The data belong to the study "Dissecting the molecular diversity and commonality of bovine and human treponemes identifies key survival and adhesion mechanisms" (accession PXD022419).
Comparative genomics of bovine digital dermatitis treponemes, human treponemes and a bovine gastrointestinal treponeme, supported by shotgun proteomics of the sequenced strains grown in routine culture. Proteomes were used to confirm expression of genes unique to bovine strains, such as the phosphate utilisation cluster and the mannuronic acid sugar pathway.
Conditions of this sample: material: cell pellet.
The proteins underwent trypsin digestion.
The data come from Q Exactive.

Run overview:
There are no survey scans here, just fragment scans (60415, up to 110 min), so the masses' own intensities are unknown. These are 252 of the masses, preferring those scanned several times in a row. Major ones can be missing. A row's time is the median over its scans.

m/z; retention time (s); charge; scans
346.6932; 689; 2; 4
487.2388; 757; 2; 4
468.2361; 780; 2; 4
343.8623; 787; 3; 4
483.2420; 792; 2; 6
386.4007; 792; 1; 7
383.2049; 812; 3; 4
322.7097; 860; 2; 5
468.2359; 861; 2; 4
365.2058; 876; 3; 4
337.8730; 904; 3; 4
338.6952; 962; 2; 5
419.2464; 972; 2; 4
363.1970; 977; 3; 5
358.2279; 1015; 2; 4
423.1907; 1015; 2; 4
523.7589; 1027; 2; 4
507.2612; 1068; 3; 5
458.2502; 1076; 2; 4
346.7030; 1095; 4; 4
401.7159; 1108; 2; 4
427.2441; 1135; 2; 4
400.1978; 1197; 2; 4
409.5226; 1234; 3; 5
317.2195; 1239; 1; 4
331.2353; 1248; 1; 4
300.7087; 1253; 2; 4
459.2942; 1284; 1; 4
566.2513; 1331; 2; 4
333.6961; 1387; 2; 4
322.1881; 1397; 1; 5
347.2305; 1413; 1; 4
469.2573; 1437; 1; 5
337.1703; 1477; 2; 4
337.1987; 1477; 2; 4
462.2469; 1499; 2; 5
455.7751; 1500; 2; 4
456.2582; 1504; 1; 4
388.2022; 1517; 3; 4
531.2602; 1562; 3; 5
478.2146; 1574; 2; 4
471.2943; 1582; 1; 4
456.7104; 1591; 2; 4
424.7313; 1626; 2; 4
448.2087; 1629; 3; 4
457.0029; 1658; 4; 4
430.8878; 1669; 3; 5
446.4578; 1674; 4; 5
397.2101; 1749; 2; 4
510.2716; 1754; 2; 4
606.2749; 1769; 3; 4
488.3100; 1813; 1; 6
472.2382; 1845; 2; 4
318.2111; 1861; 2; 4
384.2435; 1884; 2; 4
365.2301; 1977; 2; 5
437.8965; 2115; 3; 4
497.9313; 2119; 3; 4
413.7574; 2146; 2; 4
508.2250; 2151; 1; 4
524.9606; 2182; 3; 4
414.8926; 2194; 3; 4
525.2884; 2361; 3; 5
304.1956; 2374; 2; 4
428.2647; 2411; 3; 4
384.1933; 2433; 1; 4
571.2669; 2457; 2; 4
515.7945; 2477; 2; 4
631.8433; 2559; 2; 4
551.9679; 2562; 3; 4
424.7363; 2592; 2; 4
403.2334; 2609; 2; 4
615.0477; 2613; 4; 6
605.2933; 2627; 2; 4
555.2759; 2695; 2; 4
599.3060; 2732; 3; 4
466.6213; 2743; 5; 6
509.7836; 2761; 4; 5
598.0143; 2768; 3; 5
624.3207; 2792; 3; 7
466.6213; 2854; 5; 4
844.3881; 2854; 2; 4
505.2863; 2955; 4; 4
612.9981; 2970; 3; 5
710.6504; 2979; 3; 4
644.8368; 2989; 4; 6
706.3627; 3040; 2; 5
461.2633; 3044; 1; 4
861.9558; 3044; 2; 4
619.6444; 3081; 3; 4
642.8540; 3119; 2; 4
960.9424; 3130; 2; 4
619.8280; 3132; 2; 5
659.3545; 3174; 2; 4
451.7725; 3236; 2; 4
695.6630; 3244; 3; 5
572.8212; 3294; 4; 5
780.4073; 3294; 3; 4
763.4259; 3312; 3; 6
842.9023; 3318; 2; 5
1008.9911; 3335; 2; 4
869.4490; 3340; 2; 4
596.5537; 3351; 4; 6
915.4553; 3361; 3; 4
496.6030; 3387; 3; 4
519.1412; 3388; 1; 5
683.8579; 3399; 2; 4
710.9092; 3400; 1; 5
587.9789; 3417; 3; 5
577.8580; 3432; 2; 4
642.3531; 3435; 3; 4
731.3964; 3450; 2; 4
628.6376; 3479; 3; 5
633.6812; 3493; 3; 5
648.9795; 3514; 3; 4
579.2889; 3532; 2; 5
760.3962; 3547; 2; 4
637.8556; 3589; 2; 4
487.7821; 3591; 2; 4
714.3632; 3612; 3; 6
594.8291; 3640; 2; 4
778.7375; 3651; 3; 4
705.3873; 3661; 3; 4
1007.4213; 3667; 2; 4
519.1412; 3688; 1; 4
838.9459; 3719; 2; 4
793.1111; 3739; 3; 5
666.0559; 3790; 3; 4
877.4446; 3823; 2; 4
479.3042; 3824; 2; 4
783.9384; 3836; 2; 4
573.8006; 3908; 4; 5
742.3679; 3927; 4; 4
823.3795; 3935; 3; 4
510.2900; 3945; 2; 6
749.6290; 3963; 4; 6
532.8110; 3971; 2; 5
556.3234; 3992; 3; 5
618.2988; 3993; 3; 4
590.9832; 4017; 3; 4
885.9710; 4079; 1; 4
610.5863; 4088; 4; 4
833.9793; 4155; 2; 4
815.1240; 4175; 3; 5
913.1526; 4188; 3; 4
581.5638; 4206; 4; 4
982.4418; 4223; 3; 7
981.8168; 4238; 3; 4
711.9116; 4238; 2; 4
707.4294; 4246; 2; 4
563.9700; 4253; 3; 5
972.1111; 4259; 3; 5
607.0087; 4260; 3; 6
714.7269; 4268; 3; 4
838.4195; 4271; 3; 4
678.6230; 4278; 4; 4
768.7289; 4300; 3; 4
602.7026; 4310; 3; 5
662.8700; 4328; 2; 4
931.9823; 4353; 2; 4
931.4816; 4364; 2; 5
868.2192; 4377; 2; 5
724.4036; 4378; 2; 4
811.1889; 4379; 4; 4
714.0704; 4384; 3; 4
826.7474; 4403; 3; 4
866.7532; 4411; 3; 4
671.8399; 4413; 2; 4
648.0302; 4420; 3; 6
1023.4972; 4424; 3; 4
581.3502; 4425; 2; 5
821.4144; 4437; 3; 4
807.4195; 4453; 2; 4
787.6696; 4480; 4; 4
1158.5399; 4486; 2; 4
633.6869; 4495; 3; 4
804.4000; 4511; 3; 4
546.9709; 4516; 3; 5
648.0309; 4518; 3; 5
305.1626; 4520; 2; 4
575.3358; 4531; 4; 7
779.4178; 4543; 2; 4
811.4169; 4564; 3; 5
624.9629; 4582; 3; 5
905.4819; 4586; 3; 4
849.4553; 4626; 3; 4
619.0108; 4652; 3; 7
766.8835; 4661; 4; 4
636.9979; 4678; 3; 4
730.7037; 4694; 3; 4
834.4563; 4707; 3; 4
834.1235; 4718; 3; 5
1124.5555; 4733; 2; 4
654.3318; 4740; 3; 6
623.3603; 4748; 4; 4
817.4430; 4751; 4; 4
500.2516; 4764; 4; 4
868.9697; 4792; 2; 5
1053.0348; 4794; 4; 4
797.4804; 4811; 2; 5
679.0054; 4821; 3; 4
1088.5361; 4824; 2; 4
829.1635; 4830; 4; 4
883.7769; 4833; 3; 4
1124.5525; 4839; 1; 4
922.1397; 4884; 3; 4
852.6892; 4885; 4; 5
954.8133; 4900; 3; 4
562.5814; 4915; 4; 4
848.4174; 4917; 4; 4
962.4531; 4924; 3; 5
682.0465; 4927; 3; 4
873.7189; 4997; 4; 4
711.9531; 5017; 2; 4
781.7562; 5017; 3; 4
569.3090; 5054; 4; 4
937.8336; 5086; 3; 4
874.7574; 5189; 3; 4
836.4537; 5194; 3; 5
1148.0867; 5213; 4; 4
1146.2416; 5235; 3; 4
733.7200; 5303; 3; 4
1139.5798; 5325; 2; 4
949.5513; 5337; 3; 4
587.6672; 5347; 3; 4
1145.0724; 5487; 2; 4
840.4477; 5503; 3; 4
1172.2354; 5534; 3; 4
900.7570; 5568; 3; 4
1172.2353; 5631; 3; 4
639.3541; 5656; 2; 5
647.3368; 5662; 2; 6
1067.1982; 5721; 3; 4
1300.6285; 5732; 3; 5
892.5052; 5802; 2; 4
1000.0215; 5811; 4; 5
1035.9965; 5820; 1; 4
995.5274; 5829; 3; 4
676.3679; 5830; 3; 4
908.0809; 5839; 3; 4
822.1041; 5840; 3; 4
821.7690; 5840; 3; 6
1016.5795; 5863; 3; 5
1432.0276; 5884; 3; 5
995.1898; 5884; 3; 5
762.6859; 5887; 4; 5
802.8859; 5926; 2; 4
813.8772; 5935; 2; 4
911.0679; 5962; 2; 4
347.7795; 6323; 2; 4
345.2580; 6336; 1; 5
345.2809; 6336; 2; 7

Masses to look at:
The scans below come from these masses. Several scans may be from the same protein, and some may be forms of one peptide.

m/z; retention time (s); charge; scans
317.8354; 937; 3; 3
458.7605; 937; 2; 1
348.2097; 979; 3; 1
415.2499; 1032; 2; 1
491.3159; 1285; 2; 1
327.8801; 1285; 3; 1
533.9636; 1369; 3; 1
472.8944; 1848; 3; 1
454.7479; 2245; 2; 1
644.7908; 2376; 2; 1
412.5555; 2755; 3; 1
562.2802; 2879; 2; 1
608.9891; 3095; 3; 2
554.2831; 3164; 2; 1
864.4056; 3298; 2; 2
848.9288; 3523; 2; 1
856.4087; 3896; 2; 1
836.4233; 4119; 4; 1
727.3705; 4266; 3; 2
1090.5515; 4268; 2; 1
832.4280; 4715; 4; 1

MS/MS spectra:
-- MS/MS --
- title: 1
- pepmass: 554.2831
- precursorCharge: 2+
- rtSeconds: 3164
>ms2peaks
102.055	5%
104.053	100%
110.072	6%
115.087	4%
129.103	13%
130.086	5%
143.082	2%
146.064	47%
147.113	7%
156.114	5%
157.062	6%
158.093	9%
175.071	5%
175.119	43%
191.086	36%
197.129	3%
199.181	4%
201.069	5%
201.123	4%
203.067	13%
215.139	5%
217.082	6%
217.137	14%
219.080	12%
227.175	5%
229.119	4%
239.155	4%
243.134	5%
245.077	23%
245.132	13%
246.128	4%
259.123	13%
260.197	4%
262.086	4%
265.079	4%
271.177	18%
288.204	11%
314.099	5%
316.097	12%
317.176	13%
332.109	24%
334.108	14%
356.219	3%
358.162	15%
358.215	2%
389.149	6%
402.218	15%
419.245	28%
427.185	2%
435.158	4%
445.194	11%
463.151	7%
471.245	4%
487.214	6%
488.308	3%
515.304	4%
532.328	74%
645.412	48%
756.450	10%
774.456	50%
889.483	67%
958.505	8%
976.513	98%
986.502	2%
Top candidate: MSDEIIMLR (confidence 0.99)
Protein: Outer membrane protein (FUT82_11225, A0A0B7GUJ8, Treponema phagedenis)
Ion assignments: 175.119 is y1, 288.204 is y2, 419.245 is y3, 532.328 is y4, 645.412 is y5, 774.456 is y6, 889.483 is y7, 976.513 is y8, 219.080 is b2, 334.108 is b3, 463.151 is b4, 158.093 is y1-NH3, 271.177 is y2-NH3, 402.218 is y3-NH3, 515.304 is y4-NH3, 756.450 is y6-H2O, 958.505 is y8-H2O, 201.069 is b2-H2O, 316.097 is b3-H2O, 191.086 is a2, 435.158 is a4, 175.071 is int. SD-CO, 199.181 is int. II-CO, 203.067 is int. SD, 215.139 is int. EI-CO, 217.082 is int. DE-CO, 217.137 is int. IM-CO, 227.175 is int. II, 243.134 is int. EI, 245.077 is int. DE, 245.132 is int. IM, 314.099 is int. SDE-H2O, 332.109 is int. SDE, 356.219 is int. EII, 358.162 is int. DEI, 358.215 is int. IIM, 445.194 is int. SDEI, 471.245 is int. DEII, 102.055 is immonium E, 104.053 is immonium M

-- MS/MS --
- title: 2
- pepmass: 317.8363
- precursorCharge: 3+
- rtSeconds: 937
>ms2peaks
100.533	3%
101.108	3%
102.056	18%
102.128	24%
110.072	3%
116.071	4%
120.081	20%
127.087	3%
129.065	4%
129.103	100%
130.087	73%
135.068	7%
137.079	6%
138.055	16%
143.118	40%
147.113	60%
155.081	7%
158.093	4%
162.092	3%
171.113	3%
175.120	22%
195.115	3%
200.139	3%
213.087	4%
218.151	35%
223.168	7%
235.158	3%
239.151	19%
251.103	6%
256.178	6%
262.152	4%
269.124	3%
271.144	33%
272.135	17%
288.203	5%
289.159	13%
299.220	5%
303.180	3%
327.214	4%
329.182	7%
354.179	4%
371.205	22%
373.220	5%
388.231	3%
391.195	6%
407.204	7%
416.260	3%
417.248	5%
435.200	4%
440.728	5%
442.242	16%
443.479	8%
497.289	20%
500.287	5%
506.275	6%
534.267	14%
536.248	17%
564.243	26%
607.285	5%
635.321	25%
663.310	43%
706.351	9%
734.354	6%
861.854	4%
Top candidate: AVRDYEAK (confidence 0.99)
Protein: Outer membrane protein (FUT82_11225, A0A0B7GUJ8, Treponema phagedenis)
Ion assignments: 147.113 is y1, 218.151 is y2, 391.195 is y6++, 440.728 is y7++, 171.113 is b2, 327.214 is b3, 442.242 is b4, 734.354 is b6, 129.103 is y1-H2O, 130.087 is y1-NH3, 200.139 is y2-H2O, 329.182 is y3-H2O, 143.118 is a2, 299.220 is a3, 706.351 is a6, 371.205 is int. VRD, 435.200 is int. RDY, 534.267 is int. VRDY, 564.243 is int. RDYE, 101.108 is immonium K, 102.056 is immonium E

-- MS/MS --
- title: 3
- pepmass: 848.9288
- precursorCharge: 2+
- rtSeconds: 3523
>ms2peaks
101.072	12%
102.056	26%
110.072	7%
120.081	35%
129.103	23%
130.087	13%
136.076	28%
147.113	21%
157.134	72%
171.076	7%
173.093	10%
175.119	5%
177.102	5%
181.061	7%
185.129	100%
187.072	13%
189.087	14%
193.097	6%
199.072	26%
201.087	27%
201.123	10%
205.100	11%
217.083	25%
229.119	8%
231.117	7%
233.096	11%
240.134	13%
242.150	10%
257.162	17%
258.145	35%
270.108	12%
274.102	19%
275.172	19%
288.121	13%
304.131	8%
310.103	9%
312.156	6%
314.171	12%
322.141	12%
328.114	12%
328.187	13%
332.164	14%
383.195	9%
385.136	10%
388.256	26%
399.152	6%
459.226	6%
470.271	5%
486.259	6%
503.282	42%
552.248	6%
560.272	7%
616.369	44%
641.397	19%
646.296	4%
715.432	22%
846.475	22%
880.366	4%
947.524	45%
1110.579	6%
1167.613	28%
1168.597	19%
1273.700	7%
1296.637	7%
Top candidate: IAESEGYTMVLDLQK (confidence 0.99)
Protein: Outer membrane protein (FUT82_11225, A0A0B7GUJ8, Treponema phagedenis)
Ion assignments: 147.113 is y1, 275.172 is y2, 388.256 is y3, 503.282 is y4, 616.369 is y5, 715.432 is y6, 846.475 is y7, 947.524 is y8, 1110.579 is y9, 1167.613 is y10, 185.129 is b2, 314.171 is b3, 129.103 is y1-H2O, 130.087 is y1-NH3, 257.162 is y2-H2O, 258.145 is y2-NH3, 486.259 is y4-NH3, 383.195 is b4-H2O, 157.134 is a2, 173.093 is int. AE-CO, 187.072 is int. EG, 189.087 is int. ES-CO, 199.072 is int. ES-H2O, 201.087 is int. AE, 201.123 is int. LD-CO, 205.100 is int. TM-CO, 217.083 is int. ES, 229.119 is int. LD, 231.117 is int. MV, 233.096 is int. TM, 242.150 is int. LQ, 270.108 is int. AES-H2O, 274.102 is int. SEG, 288.121 is int. AES, 304.131 is int. GYT-H2O, 322.141 is int. GYT, 328.187 is int. VLD, 332.164 is int. TMV, 459.226 is int. MVLD, 101.072 is immonium Q, 102.056 is immonium E, 136.076 is immonium Y

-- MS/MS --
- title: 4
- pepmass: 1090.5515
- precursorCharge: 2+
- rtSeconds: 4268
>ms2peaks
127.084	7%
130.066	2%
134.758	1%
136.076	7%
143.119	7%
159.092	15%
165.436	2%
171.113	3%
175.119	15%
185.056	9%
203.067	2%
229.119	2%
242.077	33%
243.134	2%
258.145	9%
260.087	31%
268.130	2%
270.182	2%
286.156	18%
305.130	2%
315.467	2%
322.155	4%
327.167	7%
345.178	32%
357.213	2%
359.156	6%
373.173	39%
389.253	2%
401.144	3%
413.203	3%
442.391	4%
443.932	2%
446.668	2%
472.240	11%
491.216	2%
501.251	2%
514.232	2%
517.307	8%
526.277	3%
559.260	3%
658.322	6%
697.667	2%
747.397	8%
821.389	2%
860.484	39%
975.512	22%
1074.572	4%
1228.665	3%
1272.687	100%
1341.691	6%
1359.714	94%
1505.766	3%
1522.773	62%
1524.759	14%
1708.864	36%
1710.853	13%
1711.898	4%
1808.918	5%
Top candidate: DSGIVWYSPTVDITEQTIR (confidence 0.99)
Protein: Outer membrane protein (FUT82_11225, A0A0B7GUJ8, Treponema phagedenis)
Ion assignments: 175.119 is y1, 389.253 is y3, 517.307 is y4, 747.397 is y6, 860.484 is y7, 975.512 is y8, 1074.572 is y9, 1272.687 is y11, 1359.714 is y12, 1522.773 is y13, 1708.864 is y14, 203.067 is b2, 260.087 is b3, 373.173 is b4, 472.240 is b5, 658.322 is b6, 821.389 is b7, 1341.691 is y12-H2O, 1505.766 is y13-NH3, 185.056 is b2-H2O, 242.077 is b3-H2O, 345.178 is a4, 143.119 is int. GI-CO, 171.113 is int. GI, 229.119 is int. DI, 258.145 is int. SGI, 270.182 is int. GIV, 286.156 is int. VW, 357.213 is int. SGIV, 359.156 is int. TEQ, 413.203 is int. PTVD, 136.076 is immonium Y, 159.092 is immonium W

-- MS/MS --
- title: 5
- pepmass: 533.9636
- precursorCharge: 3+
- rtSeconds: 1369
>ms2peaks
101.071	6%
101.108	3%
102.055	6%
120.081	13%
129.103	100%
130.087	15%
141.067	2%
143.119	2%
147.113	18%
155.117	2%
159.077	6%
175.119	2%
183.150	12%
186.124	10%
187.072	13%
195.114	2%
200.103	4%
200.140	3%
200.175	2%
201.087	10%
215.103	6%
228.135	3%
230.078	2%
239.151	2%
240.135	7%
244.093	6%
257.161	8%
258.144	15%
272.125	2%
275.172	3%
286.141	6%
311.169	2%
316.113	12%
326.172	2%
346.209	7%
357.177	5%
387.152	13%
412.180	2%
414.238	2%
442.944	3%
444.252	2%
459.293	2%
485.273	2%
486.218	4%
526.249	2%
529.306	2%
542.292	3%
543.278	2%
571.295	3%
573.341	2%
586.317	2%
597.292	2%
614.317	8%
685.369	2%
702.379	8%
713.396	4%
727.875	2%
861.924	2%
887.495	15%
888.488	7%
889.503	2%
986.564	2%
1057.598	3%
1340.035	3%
Top candidate: KVDAEAVGKENIAQK (confidence 0.99)
Protein: Outer membrane protein (FUT82_11225, A0A0B7GUJ8, Treponema phagedenis)
Ion assignments: 147.113 is y1, 275.172 is y2, 346.209 is y3, 459.293 is y4, 573.341 is y5, 702.379 is y6, 887.495 is y8, 444.252 is y8++, 986.564 is y9, 1057.598 is y10, 529.306 is y10++, 414.238 is b4, 543.278 is b5, 614.317 is b6, 571.295 is b11++, 129.103 is y1-H2O, 130.087 is y1-NH3, 257.161 is y2-H2O, 258.144 is y2-NH3, 485.273 is y9-NH3++, 727.875 is y14-NH3++, 326.172 is b3-NH3, 526.249 is b5-NH3, 597.292 is b6-NH3, 101.108 is a1, 200.175 is a2, 586.317 is a6, 228.135 is int. AVG, 272.125 is int. AEA, 286.141 is int. VDA, 316.113 is int. DAE, 357.177 is int. ENI, 387.152 is int. DAEA, 101.071 is immonium Q, 102.055 is immonium E

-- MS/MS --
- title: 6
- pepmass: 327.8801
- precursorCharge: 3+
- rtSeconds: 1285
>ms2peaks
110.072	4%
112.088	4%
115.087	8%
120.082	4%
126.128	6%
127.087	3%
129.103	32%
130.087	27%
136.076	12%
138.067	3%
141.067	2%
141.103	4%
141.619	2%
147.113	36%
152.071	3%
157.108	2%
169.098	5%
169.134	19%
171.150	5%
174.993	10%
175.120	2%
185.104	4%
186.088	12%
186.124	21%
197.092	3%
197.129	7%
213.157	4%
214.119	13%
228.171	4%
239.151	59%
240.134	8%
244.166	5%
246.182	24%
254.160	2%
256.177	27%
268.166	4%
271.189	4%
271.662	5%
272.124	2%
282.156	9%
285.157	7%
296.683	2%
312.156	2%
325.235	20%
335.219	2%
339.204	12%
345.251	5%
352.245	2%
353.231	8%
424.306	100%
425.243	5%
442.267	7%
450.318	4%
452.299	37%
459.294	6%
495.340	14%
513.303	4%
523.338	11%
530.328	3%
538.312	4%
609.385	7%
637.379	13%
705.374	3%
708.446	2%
Top candidate: VRPVANVVK (confidence 0.99)
Protein: Large ribosomal subunit protein uL22 (rplV, A0A0B7H2S4, Treponema phagedenis)
Ion assignments: 147.113 is y1, 246.182 is y2, 345.251 is y3, 459.294 is y4, 530.328 is y5, 256.177 is b2, 353.231 is b3, 452.299 is b4, 523.338 is b5, 637.379 is b6, 129.103 is y1-H2O, 130.087 is y1-NH3, 228.171 is y2-H2O, 442.267 is y4-NH3, 513.303 is y5-NH3, 239.151 is b2-NH3, 335.219 is b3-H2O, 325.235 is a3, 424.306 is a4, 495.340 is a5, 609.385 is a6, 169.134 is int. PV-CO, 186.088 is int. AN, 186.124 is int. NV-CO, 197.129 is int. PV, 214.119 is int. NV, 254.160 is int. RP, 268.166 is int. PVA, 285.157 is int. VAN, 112.088 is immonium R-NH3

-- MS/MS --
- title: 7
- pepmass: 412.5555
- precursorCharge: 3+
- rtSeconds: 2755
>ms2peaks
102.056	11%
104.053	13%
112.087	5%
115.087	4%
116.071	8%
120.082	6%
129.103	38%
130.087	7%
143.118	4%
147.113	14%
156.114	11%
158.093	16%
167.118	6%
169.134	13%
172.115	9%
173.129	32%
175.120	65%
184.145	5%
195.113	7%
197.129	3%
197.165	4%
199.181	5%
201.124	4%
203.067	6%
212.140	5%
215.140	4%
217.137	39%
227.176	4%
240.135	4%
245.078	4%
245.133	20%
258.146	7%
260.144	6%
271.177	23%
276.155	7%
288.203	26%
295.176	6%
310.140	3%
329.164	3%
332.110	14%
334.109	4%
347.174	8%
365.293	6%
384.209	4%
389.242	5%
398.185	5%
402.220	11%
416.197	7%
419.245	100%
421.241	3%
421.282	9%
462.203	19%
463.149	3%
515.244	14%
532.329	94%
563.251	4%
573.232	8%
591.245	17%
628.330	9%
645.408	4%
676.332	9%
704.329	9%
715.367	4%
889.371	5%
Compared with scan 1, this peptide measures about 128.09 Da heavier. Shared peaks include that scan's y1, y2, y3, y4 and y5. Shifted by that mass: scan 1's b2 to 347.174 (b3 here), b3 to 462.203 (b4 here), b4 to 591.245 (b5 here).
Top candidate: KMSDEIIMLR (confidence 0.99)
Protein: Outer membrane protein (FUT82_11225, A0A0B7GUJ8, Treponema phagedenis)
Ion assignments: 175.120 is y1, 288.203 is y2, 419.245 is y3, 532.329 is y4, 645.408 is y5, 260.144 is b2, 347.174 is b3, 462.203 is b4, 591.245 is b5, 704.329 is b6, 158.093 is y1-NH3, 271.177 is y2-NH3, 402.220 is y3-NH3, 329.164 is b3-H2O, 573.232 is b5-H2O, 563.251 is a5, 676.332 is a6, 199.181 is int. II-CO, 203.067 is int. SD, 217.137 is int. IM-CO, 227.176 is int. II, 245.078 is int. DE, 245.133 is int. IM, 332.110 is int. SDE, 334.109 is int. MSD, 463.149 is int. MSDE, 102.056 is immonium E, 104.053 is immonium M, 112.087 is immonium R-NH3

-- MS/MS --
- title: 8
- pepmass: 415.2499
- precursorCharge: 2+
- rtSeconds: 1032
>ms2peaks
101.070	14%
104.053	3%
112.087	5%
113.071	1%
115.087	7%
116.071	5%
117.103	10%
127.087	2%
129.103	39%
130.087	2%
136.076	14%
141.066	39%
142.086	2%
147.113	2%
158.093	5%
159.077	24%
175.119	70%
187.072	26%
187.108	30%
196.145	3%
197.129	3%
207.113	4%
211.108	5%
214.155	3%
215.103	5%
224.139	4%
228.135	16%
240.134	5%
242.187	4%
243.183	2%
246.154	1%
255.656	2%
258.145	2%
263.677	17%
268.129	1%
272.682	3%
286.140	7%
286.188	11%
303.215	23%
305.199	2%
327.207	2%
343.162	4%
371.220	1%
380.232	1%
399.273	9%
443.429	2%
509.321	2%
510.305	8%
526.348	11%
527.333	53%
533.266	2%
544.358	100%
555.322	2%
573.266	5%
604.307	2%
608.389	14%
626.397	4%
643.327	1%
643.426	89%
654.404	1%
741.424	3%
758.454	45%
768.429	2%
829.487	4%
Top candidate: ADVQLKR (confidence 0.98)
Protein: Large ribosomal subunit protein uL22 (rplV, A0A0B7H2S4, Treponema phagedenis)
Ion assignments: 175.119 is y1, 303.215 is y2, 544.358 is y4, 272.682 is y4++, 643.426 is y5, 758.454 is y6, 187.072 is b2, 286.140 is b3, 158.093 is y1-NH3, 286.188 is y2-NH3, 399.273 is y3-NH3, 526.348 is y4-H2O, 527.333 is y4-NH3, 626.397 is y5-NH3, 741.424 is y6-NH3, 371.220 is y6-NH3++, 268.129 is b3-H2O, 159.077 is a2, 258.145 is a3, 829.487 is p, 187.108 is int. DV-CO, 215.103 is int. DV, 228.135 is int. VQ, 242.187 is int. LK, 343.162 is int. DVQ, 101.070 is immonium Q, 112.087 is immonium R-NH3

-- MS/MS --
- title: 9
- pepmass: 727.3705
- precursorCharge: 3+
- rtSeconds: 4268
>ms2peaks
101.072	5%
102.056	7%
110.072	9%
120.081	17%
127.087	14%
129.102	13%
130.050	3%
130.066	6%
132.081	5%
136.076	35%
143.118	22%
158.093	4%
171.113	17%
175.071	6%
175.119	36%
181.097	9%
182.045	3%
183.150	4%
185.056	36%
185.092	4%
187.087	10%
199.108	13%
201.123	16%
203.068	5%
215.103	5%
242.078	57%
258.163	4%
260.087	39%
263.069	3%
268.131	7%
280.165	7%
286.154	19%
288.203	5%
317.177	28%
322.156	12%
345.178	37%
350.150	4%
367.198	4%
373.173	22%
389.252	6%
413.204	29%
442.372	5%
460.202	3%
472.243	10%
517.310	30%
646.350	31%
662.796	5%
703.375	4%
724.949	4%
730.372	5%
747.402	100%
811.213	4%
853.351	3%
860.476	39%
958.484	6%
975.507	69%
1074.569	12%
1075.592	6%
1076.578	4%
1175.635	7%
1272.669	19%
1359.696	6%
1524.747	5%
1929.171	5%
Same neutral mass as scan 4, in a different charge state and at about the same time. Recurring here: that scan's y3, y4, y6, y7, y8, y9, y11 and y12.
Top candidate: DSGIVWYSPTVDITEQTIR (confidence 0.99)
Protein: Outer membrane protein (FUT82_11225, A0A0B7GUJ8, Treponema phagedenis)
Ion assignments: 175.119 is y1, 288.203 is y2, 389.252 is y3, 517.310 is y4, 646.350 is y5, 747.402 is y6, 860.476 is y7, 975.507 is y8, 1074.569 is y9, 1175.635 is y10, 1272.669 is y11, 1359.696 is y12, 203.068 is b2, 260.087 is b3, 373.173 is b4, 472.243 is b5, 158.093 is y1-NH3, 730.372 is y6-NH3, 958.484 is y8-NH3, 185.056 is b2-H2O, 242.078 is b3-H2O, 175.071 is a2, 345.178 is a4, 143.118 is int. GI-CO, 171.113 is int. GI, 181.097 is int. PT-H2O, 185.092 is int. SP, 199.108 is int. PT, 201.123 is int. TV, 215.103 is int. VD, 286.154 is int. VW, 322.156 is int. WY-CO, 350.150 is int. WY, 413.204 is int. PTVD, 460.202 is int. TEQT, 101.072 is immonium Q, 102.056 is immonium E, 136.076 is immonium Y

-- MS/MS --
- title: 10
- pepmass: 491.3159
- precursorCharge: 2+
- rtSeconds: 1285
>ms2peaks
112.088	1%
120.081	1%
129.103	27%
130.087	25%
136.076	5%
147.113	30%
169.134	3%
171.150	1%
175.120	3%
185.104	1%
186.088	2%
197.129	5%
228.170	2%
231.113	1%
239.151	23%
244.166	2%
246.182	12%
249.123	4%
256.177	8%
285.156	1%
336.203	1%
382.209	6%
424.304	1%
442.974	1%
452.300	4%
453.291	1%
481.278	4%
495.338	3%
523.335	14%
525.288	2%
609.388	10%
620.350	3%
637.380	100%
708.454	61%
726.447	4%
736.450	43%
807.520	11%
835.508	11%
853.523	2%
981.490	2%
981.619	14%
Same neutral mass as scan 6, in a different charge state and at about the same time. The peaks in common include that scan's b2, b4, b5, b6, y1 and y2.
Top candidate: VRPVANVVK (confidence 0.99)
Protein: Large ribosomal subunit protein uL22 (rplV, A0A0B7H2S4, Treponema phagedenis)
Ion assignments: 147.113 is y1, 246.182 is y2, 726.447 is y7, 256.177 is b2, 452.300 is b4, 523.335 is b5, 637.380 is b6, 736.450 is b7, 835.508 is b8, 129.103 is y1-H2O, 130.087 is y1-NH3, 228.170 is y2-H2O, 239.151 is b2-NH3, 336.203 is b3-NH3, 620.350 is b6-NH3, 424.304 is a4, 495.338 is a5, 609.388 is a6, 708.454 is a7, 807.520 is a8, 981.619 is p, 169.134 is int. PV-CO, 186.088 is int. AN, 197.129 is int. PV, 285.156 is int. VAN, 382.209 is int. PVAN, 481.278 is int. PVANV, 112.088 is immonium R-NH3

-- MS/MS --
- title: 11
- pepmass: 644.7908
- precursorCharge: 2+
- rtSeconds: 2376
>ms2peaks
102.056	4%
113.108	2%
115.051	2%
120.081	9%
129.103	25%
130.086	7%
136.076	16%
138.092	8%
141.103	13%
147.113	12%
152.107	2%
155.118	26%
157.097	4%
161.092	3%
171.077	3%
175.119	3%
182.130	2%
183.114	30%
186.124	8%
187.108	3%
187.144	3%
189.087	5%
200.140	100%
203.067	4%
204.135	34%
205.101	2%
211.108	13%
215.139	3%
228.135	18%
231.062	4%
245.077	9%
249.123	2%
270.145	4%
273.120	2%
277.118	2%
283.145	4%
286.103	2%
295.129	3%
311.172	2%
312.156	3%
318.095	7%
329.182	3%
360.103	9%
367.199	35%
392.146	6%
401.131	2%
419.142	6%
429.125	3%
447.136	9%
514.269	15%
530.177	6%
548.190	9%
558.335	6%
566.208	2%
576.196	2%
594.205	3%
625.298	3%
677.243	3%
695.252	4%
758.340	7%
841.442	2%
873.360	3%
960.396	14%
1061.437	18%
Top candidate: NLTSDDEFYGK (confidence 0.99)
Protein: Outer membrane protein (FUT82_11225, A0A0B7GUJ8, Treponema phagedenis)
Ion assignments: 147.113 is y1, 204.135 is y2, 367.199 is y3, 514.269 is y4, 758.340 is y6, 873.360 is y7, 960.396 is y8, 1061.437 is y9, 228.135 is b2, 329.182 is b3, 129.103 is y1-H2O, 130.086 is y1-NH3, 186.124 is y2-H2O, 187.108 is y2-NH3, 625.298 is y5-H2O, 211.108 is b2-NH3, 311.172 is b3-H2O, 312.156 is b3-NH3, 200.140 is a2, 161.092 is int. TS-CO, 171.077 is int. TS-H2O, 187.144 is int. LT-CO, 189.087 is int. TS, 203.067 is int. SD, 215.139 is int. LT, 231.062 is int. DD, 245.077 is int. DE, 249.123 is int. EF-CO, 277.118 is int. EF, 318.095 is int. SDD, 360.103 is int. DDE, 392.146 is int. DEF, 419.142 is int. TSDD, 447.136 is int. SDDE, 102.056 is immonium E, 120.081 is immonium F, 136.076 is immonium Y

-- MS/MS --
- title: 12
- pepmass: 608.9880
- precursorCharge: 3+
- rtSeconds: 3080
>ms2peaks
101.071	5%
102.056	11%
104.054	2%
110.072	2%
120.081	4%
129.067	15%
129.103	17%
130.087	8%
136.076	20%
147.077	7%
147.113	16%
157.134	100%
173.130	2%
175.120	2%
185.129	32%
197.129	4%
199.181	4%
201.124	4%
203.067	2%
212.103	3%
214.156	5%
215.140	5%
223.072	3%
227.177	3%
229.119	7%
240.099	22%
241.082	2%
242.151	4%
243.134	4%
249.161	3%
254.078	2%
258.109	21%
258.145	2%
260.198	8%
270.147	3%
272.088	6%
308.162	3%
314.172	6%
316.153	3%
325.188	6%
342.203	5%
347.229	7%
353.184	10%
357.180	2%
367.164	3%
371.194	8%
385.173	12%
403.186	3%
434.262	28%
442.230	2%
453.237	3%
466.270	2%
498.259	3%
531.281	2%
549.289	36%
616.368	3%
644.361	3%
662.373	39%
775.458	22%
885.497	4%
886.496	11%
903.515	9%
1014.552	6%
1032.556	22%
Top candidate: no peptide assigned
Several fragments fit a peptide of similar m/z: AIEQIIDSSIK/2 at m/z 608.84, with 147.113 is y1, 185.129 is b2, 260.198 is y2, 314.172 is b3, 347.229 is y3, 434.262 is y4, 442.230 is b4, 549.289 is y5, 662.373 is y6, 775.458 is y7, 903.515 is y8, 1032.556 is y9

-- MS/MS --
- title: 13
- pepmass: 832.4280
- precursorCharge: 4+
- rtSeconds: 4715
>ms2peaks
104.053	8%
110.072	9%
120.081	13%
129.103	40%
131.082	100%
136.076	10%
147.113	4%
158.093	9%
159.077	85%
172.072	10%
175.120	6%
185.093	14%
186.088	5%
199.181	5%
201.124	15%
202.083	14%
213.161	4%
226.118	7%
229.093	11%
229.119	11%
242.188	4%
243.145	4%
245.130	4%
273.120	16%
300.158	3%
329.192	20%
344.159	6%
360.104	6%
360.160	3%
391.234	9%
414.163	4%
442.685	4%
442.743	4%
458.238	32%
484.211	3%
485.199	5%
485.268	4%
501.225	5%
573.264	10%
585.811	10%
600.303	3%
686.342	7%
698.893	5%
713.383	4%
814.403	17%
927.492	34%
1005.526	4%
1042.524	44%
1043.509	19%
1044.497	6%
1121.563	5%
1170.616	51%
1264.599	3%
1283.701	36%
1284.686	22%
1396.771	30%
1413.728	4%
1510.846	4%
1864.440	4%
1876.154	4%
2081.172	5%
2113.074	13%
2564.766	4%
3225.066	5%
Top candidate: SAASNALDINKELDEDMLIIKDIQIDEGPR (confidence 0.90)
Protein: Large ribosomal subunit protein uL22 (rplV, A0A0B7H2S4, Treponema phagedenis)
Ion assignments: 175.120 is y1, 329.192 is y3, 458.238 is y4, 573.264 is y5, 686.342 is y6, 814.403 is y7, 927.492 is y8, 1042.524 is y9, 1170.616 is y10, 585.811 is y10++, 1283.701 is y11, 1396.771 is y12, 698.893 is y12++, 2113.074 is y18, 1121.563 is y19++, 159.077 is b2, 158.093 is y1-NH3, 414.163 is b5-NH3, 484.211 is b6-H2O, 485.199 is b6-NH3, 131.082 is a2, 186.088 is int. NA, 201.124 is int. LD-CO, 202.083 is int. SN, 229.119 is int. LD, 242.188 is int. IK, 243.145 is int. NK, 245.130 is int. ML, 273.120 is int. ASN, 300.158 is int. ALD, 344.159 is int. AASN, 360.104 is int. DED, 360.160 is int. DML, 104.053 is immonium M

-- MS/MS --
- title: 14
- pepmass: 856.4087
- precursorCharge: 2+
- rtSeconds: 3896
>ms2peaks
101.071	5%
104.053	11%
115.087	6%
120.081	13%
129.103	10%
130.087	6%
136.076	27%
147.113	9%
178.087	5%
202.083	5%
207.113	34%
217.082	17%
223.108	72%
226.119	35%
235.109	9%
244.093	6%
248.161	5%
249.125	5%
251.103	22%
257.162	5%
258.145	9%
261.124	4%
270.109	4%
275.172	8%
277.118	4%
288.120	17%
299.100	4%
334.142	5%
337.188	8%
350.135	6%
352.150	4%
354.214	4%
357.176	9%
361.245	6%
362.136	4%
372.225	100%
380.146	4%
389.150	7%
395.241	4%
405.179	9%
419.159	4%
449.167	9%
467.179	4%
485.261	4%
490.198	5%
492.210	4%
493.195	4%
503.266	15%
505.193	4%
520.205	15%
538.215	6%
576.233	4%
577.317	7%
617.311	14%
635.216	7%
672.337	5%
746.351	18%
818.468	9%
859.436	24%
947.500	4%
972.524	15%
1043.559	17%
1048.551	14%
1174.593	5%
Top candidate: SYTDAMAILENMPQK (confidence 0.99)
Protein: Large ribosomal subunit protein uL22 (rplV, A0A0B7H2S4, Treponema phagedenis)
Ion assignments: 147.113 is y1, 275.172 is y2, 372.225 is y3, 503.266 is y4, 617.311 is y5, 746.351 is y6, 859.436 is y7, 972.524 is y8, 1043.559 is y9, 1174.593 is y10, 251.103 is b2, 352.150 is b3, 467.179 is b4, 538.215 is b5, 129.103 is y1-H2O, 130.087 is y1-NH3, 257.162 is y2-H2O, 258.145 is y2-NH3, 354.214 is y3-H2O, 334.142 is b3-H2O, 449.167 is b4-H2O, 520.205 is b5-H2O, 223.108 is a2, 217.082 is int. TD, 226.119 is int. PQ, 244.093 is int. EN, 270.109 is int. TDA-H2O, 288.120 is int. TDA, 357.176 is int. LEN, 362.136 is int. YTD-H2O, 380.146 is int. YTD, 389.150 is int. DAMA, 419.159 is int. TDAM, 101.071 is immonium Q, 104.053 is immonium M, 136.076 is immonium Y
Further peaks fit a co-eluting peptide: SFDNSLTELQSELTK/2 at m/z 856.43, with 235.109 is b2, 248.161 is y2, 350.135 is b3, 361.245 is y3, 577.317 is y5, 818.468 is y7, 947.500 is y8, 1048.551 is y9

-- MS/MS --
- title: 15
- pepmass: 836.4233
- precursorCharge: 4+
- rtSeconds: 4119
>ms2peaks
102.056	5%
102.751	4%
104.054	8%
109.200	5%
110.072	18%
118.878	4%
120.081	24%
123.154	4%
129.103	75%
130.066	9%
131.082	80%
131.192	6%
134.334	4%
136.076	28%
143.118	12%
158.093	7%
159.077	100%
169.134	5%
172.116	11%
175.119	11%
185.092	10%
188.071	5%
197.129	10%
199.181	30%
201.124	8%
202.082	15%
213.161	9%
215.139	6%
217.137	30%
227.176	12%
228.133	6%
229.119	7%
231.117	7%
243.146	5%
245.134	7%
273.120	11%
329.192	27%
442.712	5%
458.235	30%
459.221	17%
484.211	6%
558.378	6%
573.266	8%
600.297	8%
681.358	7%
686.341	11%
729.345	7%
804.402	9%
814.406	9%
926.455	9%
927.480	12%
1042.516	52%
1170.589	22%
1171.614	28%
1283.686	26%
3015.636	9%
Relative to scan 13, this peptide measures about 15.98 Da heavier. The peaks in common include scan 13's y3, y4, y5, y6, y7, y8, y9 and y11.
Top candidate: SAASNALDINKELDEDM[+15.9949]LIIKDIQIDEGPR (confidence 0.90)
Protein: Large ribosomal subunit protein uL22 (rplV, A0A0B7H2S4, Treponema phagedenis)
Ion assignments: 175.119 is y1, 329.192 is y3, 458.235 is y4, 573.266 is y5, 686.341 is y6, 814.406 is y7, 927.480 is y8, 1042.516 is y9, 1170.589 is y10, 1283.686 is y11, 159.077 is b2, 158.093 is y1-NH3, 484.211 is b6-H2O, 131.082 is a2, 199.181 is int. LI-CO, 201.124 is int. LD-CO, 202.082 is int. SN, 227.176 is int. LI, 228.133 is int. IN, 229.119 is int. LD, 243.146 is int. NK, 273.120 is int. ASN, 102.056 is immonium E, 104.054 is immonium M

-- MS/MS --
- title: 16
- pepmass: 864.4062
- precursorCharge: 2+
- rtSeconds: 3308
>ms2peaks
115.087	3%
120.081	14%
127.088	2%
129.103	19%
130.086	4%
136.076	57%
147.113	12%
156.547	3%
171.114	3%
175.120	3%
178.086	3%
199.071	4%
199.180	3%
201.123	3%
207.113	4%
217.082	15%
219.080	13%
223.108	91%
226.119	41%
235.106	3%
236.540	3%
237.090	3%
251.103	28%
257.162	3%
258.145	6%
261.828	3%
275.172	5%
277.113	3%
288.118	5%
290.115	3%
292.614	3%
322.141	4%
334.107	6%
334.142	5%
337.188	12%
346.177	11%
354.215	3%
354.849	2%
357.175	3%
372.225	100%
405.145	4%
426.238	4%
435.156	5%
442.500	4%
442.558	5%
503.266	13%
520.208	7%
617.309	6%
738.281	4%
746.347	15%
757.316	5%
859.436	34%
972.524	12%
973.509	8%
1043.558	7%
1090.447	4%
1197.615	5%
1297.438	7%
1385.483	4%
Relative to scan 14, this peptide measures about 16.00 Da heavier. Recurring here: that scan's y2, y3, y4, y5, y6, y7, y8 and y9.
Top candidate: SYTDAM[+15.9949]AILENMPQK (confidence 0.99)
Protein: Large ribosomal subunit protein uL22 (rplV, A0A0B7H2S4, Treponema phagedenis)
Ion assignments: 147.113 is y1, 275.172 is y2, 372.225 is y3, 503.266 is y4, 617.309 is y5, 746.347 is y6, 859.436 is y7, 972.524 is y8, 1043.558 is y9, 251.103 is b2, 129.103 is y1-H2O, 130.086 is y1-NH3, 257.162 is y2-H2O, 258.145 is y2-NH3, 354.215 is y3-H2O, 334.142 is b3-H2O, 520.208 is b5-H2O, 738.281 is b7-H2O, 223.108 is a2, 199.071 is int. TD-H2O, 217.082 is int. TD, 219.080 is int. AM[+15.9949], 226.119 is int. PQ, 288.118 is int. TDA, 290.115 is int. AM[+15.9949]A, 334.107 is int. DAM[+15.9949], 357.175 is int. LEN, 405.145 is int. DAM[+15.9949]A, 435.156 is int. TDAM[+15.9949], 136.076 is immonium Y

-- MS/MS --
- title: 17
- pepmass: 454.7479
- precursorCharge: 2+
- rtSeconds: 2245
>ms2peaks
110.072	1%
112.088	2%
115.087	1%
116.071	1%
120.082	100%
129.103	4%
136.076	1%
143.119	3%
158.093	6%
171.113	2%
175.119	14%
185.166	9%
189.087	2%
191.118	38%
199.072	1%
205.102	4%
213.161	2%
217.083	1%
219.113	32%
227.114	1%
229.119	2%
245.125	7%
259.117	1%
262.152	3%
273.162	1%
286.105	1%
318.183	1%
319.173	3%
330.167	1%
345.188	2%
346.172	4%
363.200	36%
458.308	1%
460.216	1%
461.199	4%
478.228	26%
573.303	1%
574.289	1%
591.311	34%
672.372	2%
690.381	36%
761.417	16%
Top candidate: FAVIDTSR (confidence 0.99)
Protein: Outer membrane protein (FUT82_11225, A0A0B7GUJ8, Treponema phagedenis)
Ion assignments: 175.119 is y1, 262.152 is y2, 363.200 is y3, 478.228 is y4, 591.311 is y5, 690.381 is y6, 761.417 is y7, 219.113 is b2, 318.183 is b3, 158.093 is y1-NH3, 245.125 is y2-NH3, 345.188 is y3-H2O, 346.172 is y3-NH3, 460.216 is y4-H2O, 461.199 is y4-NH3, 573.303 is y5-H2O, 574.289 is y5-NH3, 672.372 is y6-H2O, 191.118 is a2, 143.119 is int. AV-CO, 171.113 is int. AV, 185.166 is int. VI-CO, 189.087 is int. TS, 199.072 is int. DT-H2O, 213.161 is int. VI, 217.083 is int. DT, 229.119 is int. ID, 330.167 is int. IDT, 112.088 is immonium R-NH3, 120.082 is immonium F

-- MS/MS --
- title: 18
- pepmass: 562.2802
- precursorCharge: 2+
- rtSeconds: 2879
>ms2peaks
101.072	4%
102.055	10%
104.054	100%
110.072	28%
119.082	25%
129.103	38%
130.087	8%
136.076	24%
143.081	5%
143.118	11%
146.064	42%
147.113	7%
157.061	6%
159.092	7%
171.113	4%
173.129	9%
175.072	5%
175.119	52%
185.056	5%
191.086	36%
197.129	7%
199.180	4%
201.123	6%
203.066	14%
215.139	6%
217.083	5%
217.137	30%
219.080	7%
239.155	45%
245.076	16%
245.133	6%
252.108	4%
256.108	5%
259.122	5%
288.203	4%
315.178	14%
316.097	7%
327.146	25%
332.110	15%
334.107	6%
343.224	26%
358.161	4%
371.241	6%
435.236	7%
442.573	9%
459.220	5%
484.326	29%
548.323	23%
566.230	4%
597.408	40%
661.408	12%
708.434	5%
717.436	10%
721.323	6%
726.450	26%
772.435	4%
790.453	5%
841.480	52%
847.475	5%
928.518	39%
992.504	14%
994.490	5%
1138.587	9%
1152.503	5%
Against scan 1, the neutral mass is about 15.99 Da heavier. Recurring here: that scan's b2, b3, y1 and y2. Shifted by that mass: scan 1's y3 to 435.236, y4 to 548.323, y5 to 661.408, y6 to 790.453, y8 to 992.504.
Top candidate: MSDEIIM[+15.9949]LR (confidence 0.99)
Protein: Outer membrane protein (FUT82_11225, A0A0B7GUJ8, Treponema phagedenis)
Ion assignments: 175.119 is y1, 288.203 is y2, 435.236 is y3, 548.323 is y4, 661.408 is y5, 790.453 is y6, 992.504 is y8, 219.080 is b2, 334.107 is b3, 371.241 is y3-CH4SO, 484.326 is y4-CH4SO, 597.408 is y5-CH4SO, 726.450 is y6-CH4SO, 772.435 is y6-H2O, 841.480 is y7-CH4SO, 316.097 is b3-H2O, 191.086 is a2, 332.110 is int. SDE, 358.161 is int. DEI, 102.055 is immonium E, 104.054 is immonium M

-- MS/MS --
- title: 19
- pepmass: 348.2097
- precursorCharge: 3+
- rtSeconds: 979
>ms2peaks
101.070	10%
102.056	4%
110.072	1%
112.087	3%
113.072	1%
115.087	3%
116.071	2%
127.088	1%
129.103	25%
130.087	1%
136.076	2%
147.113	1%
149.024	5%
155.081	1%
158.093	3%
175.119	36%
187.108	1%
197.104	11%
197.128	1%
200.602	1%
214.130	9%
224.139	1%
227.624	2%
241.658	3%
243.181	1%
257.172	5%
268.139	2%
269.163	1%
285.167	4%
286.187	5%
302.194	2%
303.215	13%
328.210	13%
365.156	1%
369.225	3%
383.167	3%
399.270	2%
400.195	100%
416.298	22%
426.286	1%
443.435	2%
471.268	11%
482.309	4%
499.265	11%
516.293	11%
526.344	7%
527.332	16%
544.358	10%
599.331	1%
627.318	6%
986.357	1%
Compared with scan 8, the neutral mass is about 213.12 Da heavier. Shared peaks include scan 8's y1, y2 and y4. Moved by the same mass: that scan's b2 to 400.195 (b4 here), b3 to 499.265 (b5 here).
Top candidate: GRADVQLKR (confidence 0.99)
Protein: Large ribosomal subunit protein uL22 (rplV, A0A0B7H2S4, Treponema phagedenis)
Ion assignments: 175.119 is y1, 303.215 is y2, 416.298 is y3, 544.358 is y4, 214.130 is b2, 285.167 is b3, 400.195 is b4, 200.602 is b4++, 499.265 is b5, 627.318 is b6, 158.093 is y1-NH3, 286.187 is y2-NH3, 399.270 is y3-NH3, 526.344 is y4-H2O, 527.332 is y4-NH3, 197.104 is b2-NH3, 268.139 is b3-NH3, 383.167 is b4-NH3, 257.172 is a3, 471.268 is a5, 599.331 is a6, 101.070 is immonium Q, 112.087 is immonium R-NH3

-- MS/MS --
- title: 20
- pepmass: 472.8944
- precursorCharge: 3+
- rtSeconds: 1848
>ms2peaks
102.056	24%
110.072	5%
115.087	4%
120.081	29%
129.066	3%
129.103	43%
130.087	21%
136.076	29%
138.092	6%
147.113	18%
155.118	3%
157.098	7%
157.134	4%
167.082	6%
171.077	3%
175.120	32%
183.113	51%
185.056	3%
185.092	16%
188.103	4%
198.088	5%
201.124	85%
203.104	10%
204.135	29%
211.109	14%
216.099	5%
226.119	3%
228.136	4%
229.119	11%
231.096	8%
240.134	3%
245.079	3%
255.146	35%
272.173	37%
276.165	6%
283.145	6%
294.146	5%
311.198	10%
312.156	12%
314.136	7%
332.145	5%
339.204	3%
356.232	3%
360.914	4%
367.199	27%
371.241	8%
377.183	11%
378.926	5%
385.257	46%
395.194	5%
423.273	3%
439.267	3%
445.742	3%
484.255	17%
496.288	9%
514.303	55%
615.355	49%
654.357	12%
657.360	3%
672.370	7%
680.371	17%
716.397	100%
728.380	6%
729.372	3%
Against scan 11, the neutral mass is about 128.09 Da heavier. Recurring here: scan 11's y1, y2 and y3. Moved by the same mass: that scan's b2 to 356.232 (b3 here).
Top candidate: KNLTSDDEFYGK (confidence 0.90)
Protein: Outer membrane protein (FUT82_11225, A0A0B7GUJ8, Treponema phagedenis)
Ion assignments: 147.113 is y1, 204.135 is y2, 367.199 is y3, 356.232 is b3, 129.103 is y1-H2O, 130.087 is y1-NH3, 226.119 is b2-NH3, 339.204 is b3-NH3, 439.267 is b4-H2O, 102.056 is immonium E, 120.081 is immonium F, 136.076 is immonium Y

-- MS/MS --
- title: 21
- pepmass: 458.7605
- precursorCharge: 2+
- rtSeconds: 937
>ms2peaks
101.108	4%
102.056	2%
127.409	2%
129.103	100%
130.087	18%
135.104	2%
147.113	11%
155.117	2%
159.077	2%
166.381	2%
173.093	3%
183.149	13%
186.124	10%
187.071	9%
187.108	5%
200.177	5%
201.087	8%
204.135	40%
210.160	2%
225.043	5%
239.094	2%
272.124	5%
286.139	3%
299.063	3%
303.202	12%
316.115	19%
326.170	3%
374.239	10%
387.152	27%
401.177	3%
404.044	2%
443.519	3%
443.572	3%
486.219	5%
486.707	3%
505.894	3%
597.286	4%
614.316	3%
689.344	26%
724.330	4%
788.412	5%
Relative to scan 5, the neutral mass is about 683.36 Da lighter. Recurring here: scan 5's b6 and y1. Moved by the same mass: that scan's y8 to 204.135 (y2 here), y9 to 303.202 (y3 here), y10 to 374.239 (y4 here).
Top candidate: KVDAEAVGK (confidence 0.99)
Protein: Outer membrane protein (FUT82_11225, A0A0B7GUJ8, Treponema phagedenis)
Ion assignments: 147.113 is y1, 204.135 is y2, 303.202 is y3, 374.239 is y4, 689.344 is y7, 788.412 is y8, 614.316 is b6, 129.103 is y1-H2O, 130.087 is y1-NH3, 186.124 is y2-H2O, 187.108 is y2-NH3, 210.160 is b2-H2O, 326.170 is b3-NH3, 597.286 is b6-NH3, 101.108 is a1, 200.177 is a2, 272.124 is int. AEA, 286.139 is int. VDA, 316.115 is int. DAE, 387.152 is int. DAEA, 102.056 is immonium E

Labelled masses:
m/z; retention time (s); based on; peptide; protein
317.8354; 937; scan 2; AVRDYEAK; Outer membrane protein (A0A0B7GUJ8)
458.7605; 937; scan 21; KVDAEAVGK; Outer membrane protein (A0A0B7GUJ8)
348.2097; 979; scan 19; GRADVQLKR; rplV
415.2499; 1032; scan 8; ADVQLKR; rplV
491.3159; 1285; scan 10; VRPVANVVK; rplV
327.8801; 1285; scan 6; VRPVANVVK; rplV
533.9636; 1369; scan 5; KVDAEAVGKENIAQK; Outer membrane protein (A0A0B7GUJ8)
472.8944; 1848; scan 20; KNLTSDDEFYGK; Outer membrane protein (A0A0B7GUJ8)
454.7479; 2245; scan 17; FAVIDTSR; Outer membrane protein (A0A0B7GUJ8)
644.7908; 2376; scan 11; NLTSDDEFYGK; Outer membrane protein (A0A0B7GUJ8)
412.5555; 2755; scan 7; KMSDEIIMLR; Outer membrane protein (A0A0B7GUJ8)
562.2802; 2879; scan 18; MSDEIIM[+15.9949]LR; Outer membrane protein (A0A0B7GUJ8)
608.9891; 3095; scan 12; unknown; -
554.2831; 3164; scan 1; MSDEIIMLR; Outer membrane protein (A0A0B7GUJ8)
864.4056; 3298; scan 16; SYTDAM[+15.9949]AILENMPQK; rplV
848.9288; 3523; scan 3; IAESEGYTMVLDLQK; Outer membrane protein (A0A0B7GUJ8)
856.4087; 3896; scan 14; SYTDAMAILENMPQK; rplV
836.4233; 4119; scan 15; SAASNALDINKELDEDM[+15.9949]LIIKDIQIDEGPR; rplV
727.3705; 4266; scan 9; DSGIVWYSPTVDITEQTIR; Outer membrane protein (A0A0B7GUJ8)
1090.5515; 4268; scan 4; DSGIVWYSPTVDITEQTIR; Outer membrane protein (A0A0B7GUJ8)
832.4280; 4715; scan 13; SAASNALDINKELDEDMLIIKDIQIDEGPR; rplV

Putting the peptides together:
- Scans 1, 2, 3, 4, 5, 7, 9, 11, 17, 18, 20 and 21: 10 peptides of Outer membrane protein (FUT82_11225, A0A0B7GUJ8, Treponema phagedenis). These scans cover residues 25-32, 43-50, 60-69, 72-86, 114-125 and 133-166 of its 171 residues.
- Scans 6, 8, 10, 13, 14, 15, 16 and 19: 5 peptides of Large ribosomal subunit protein uL22 (rplV, A0A0B7H2S4, Treponema phagedenis). These scans cover residues 21-29, 32-46, 57-86 and 96-104 of its 118 residues.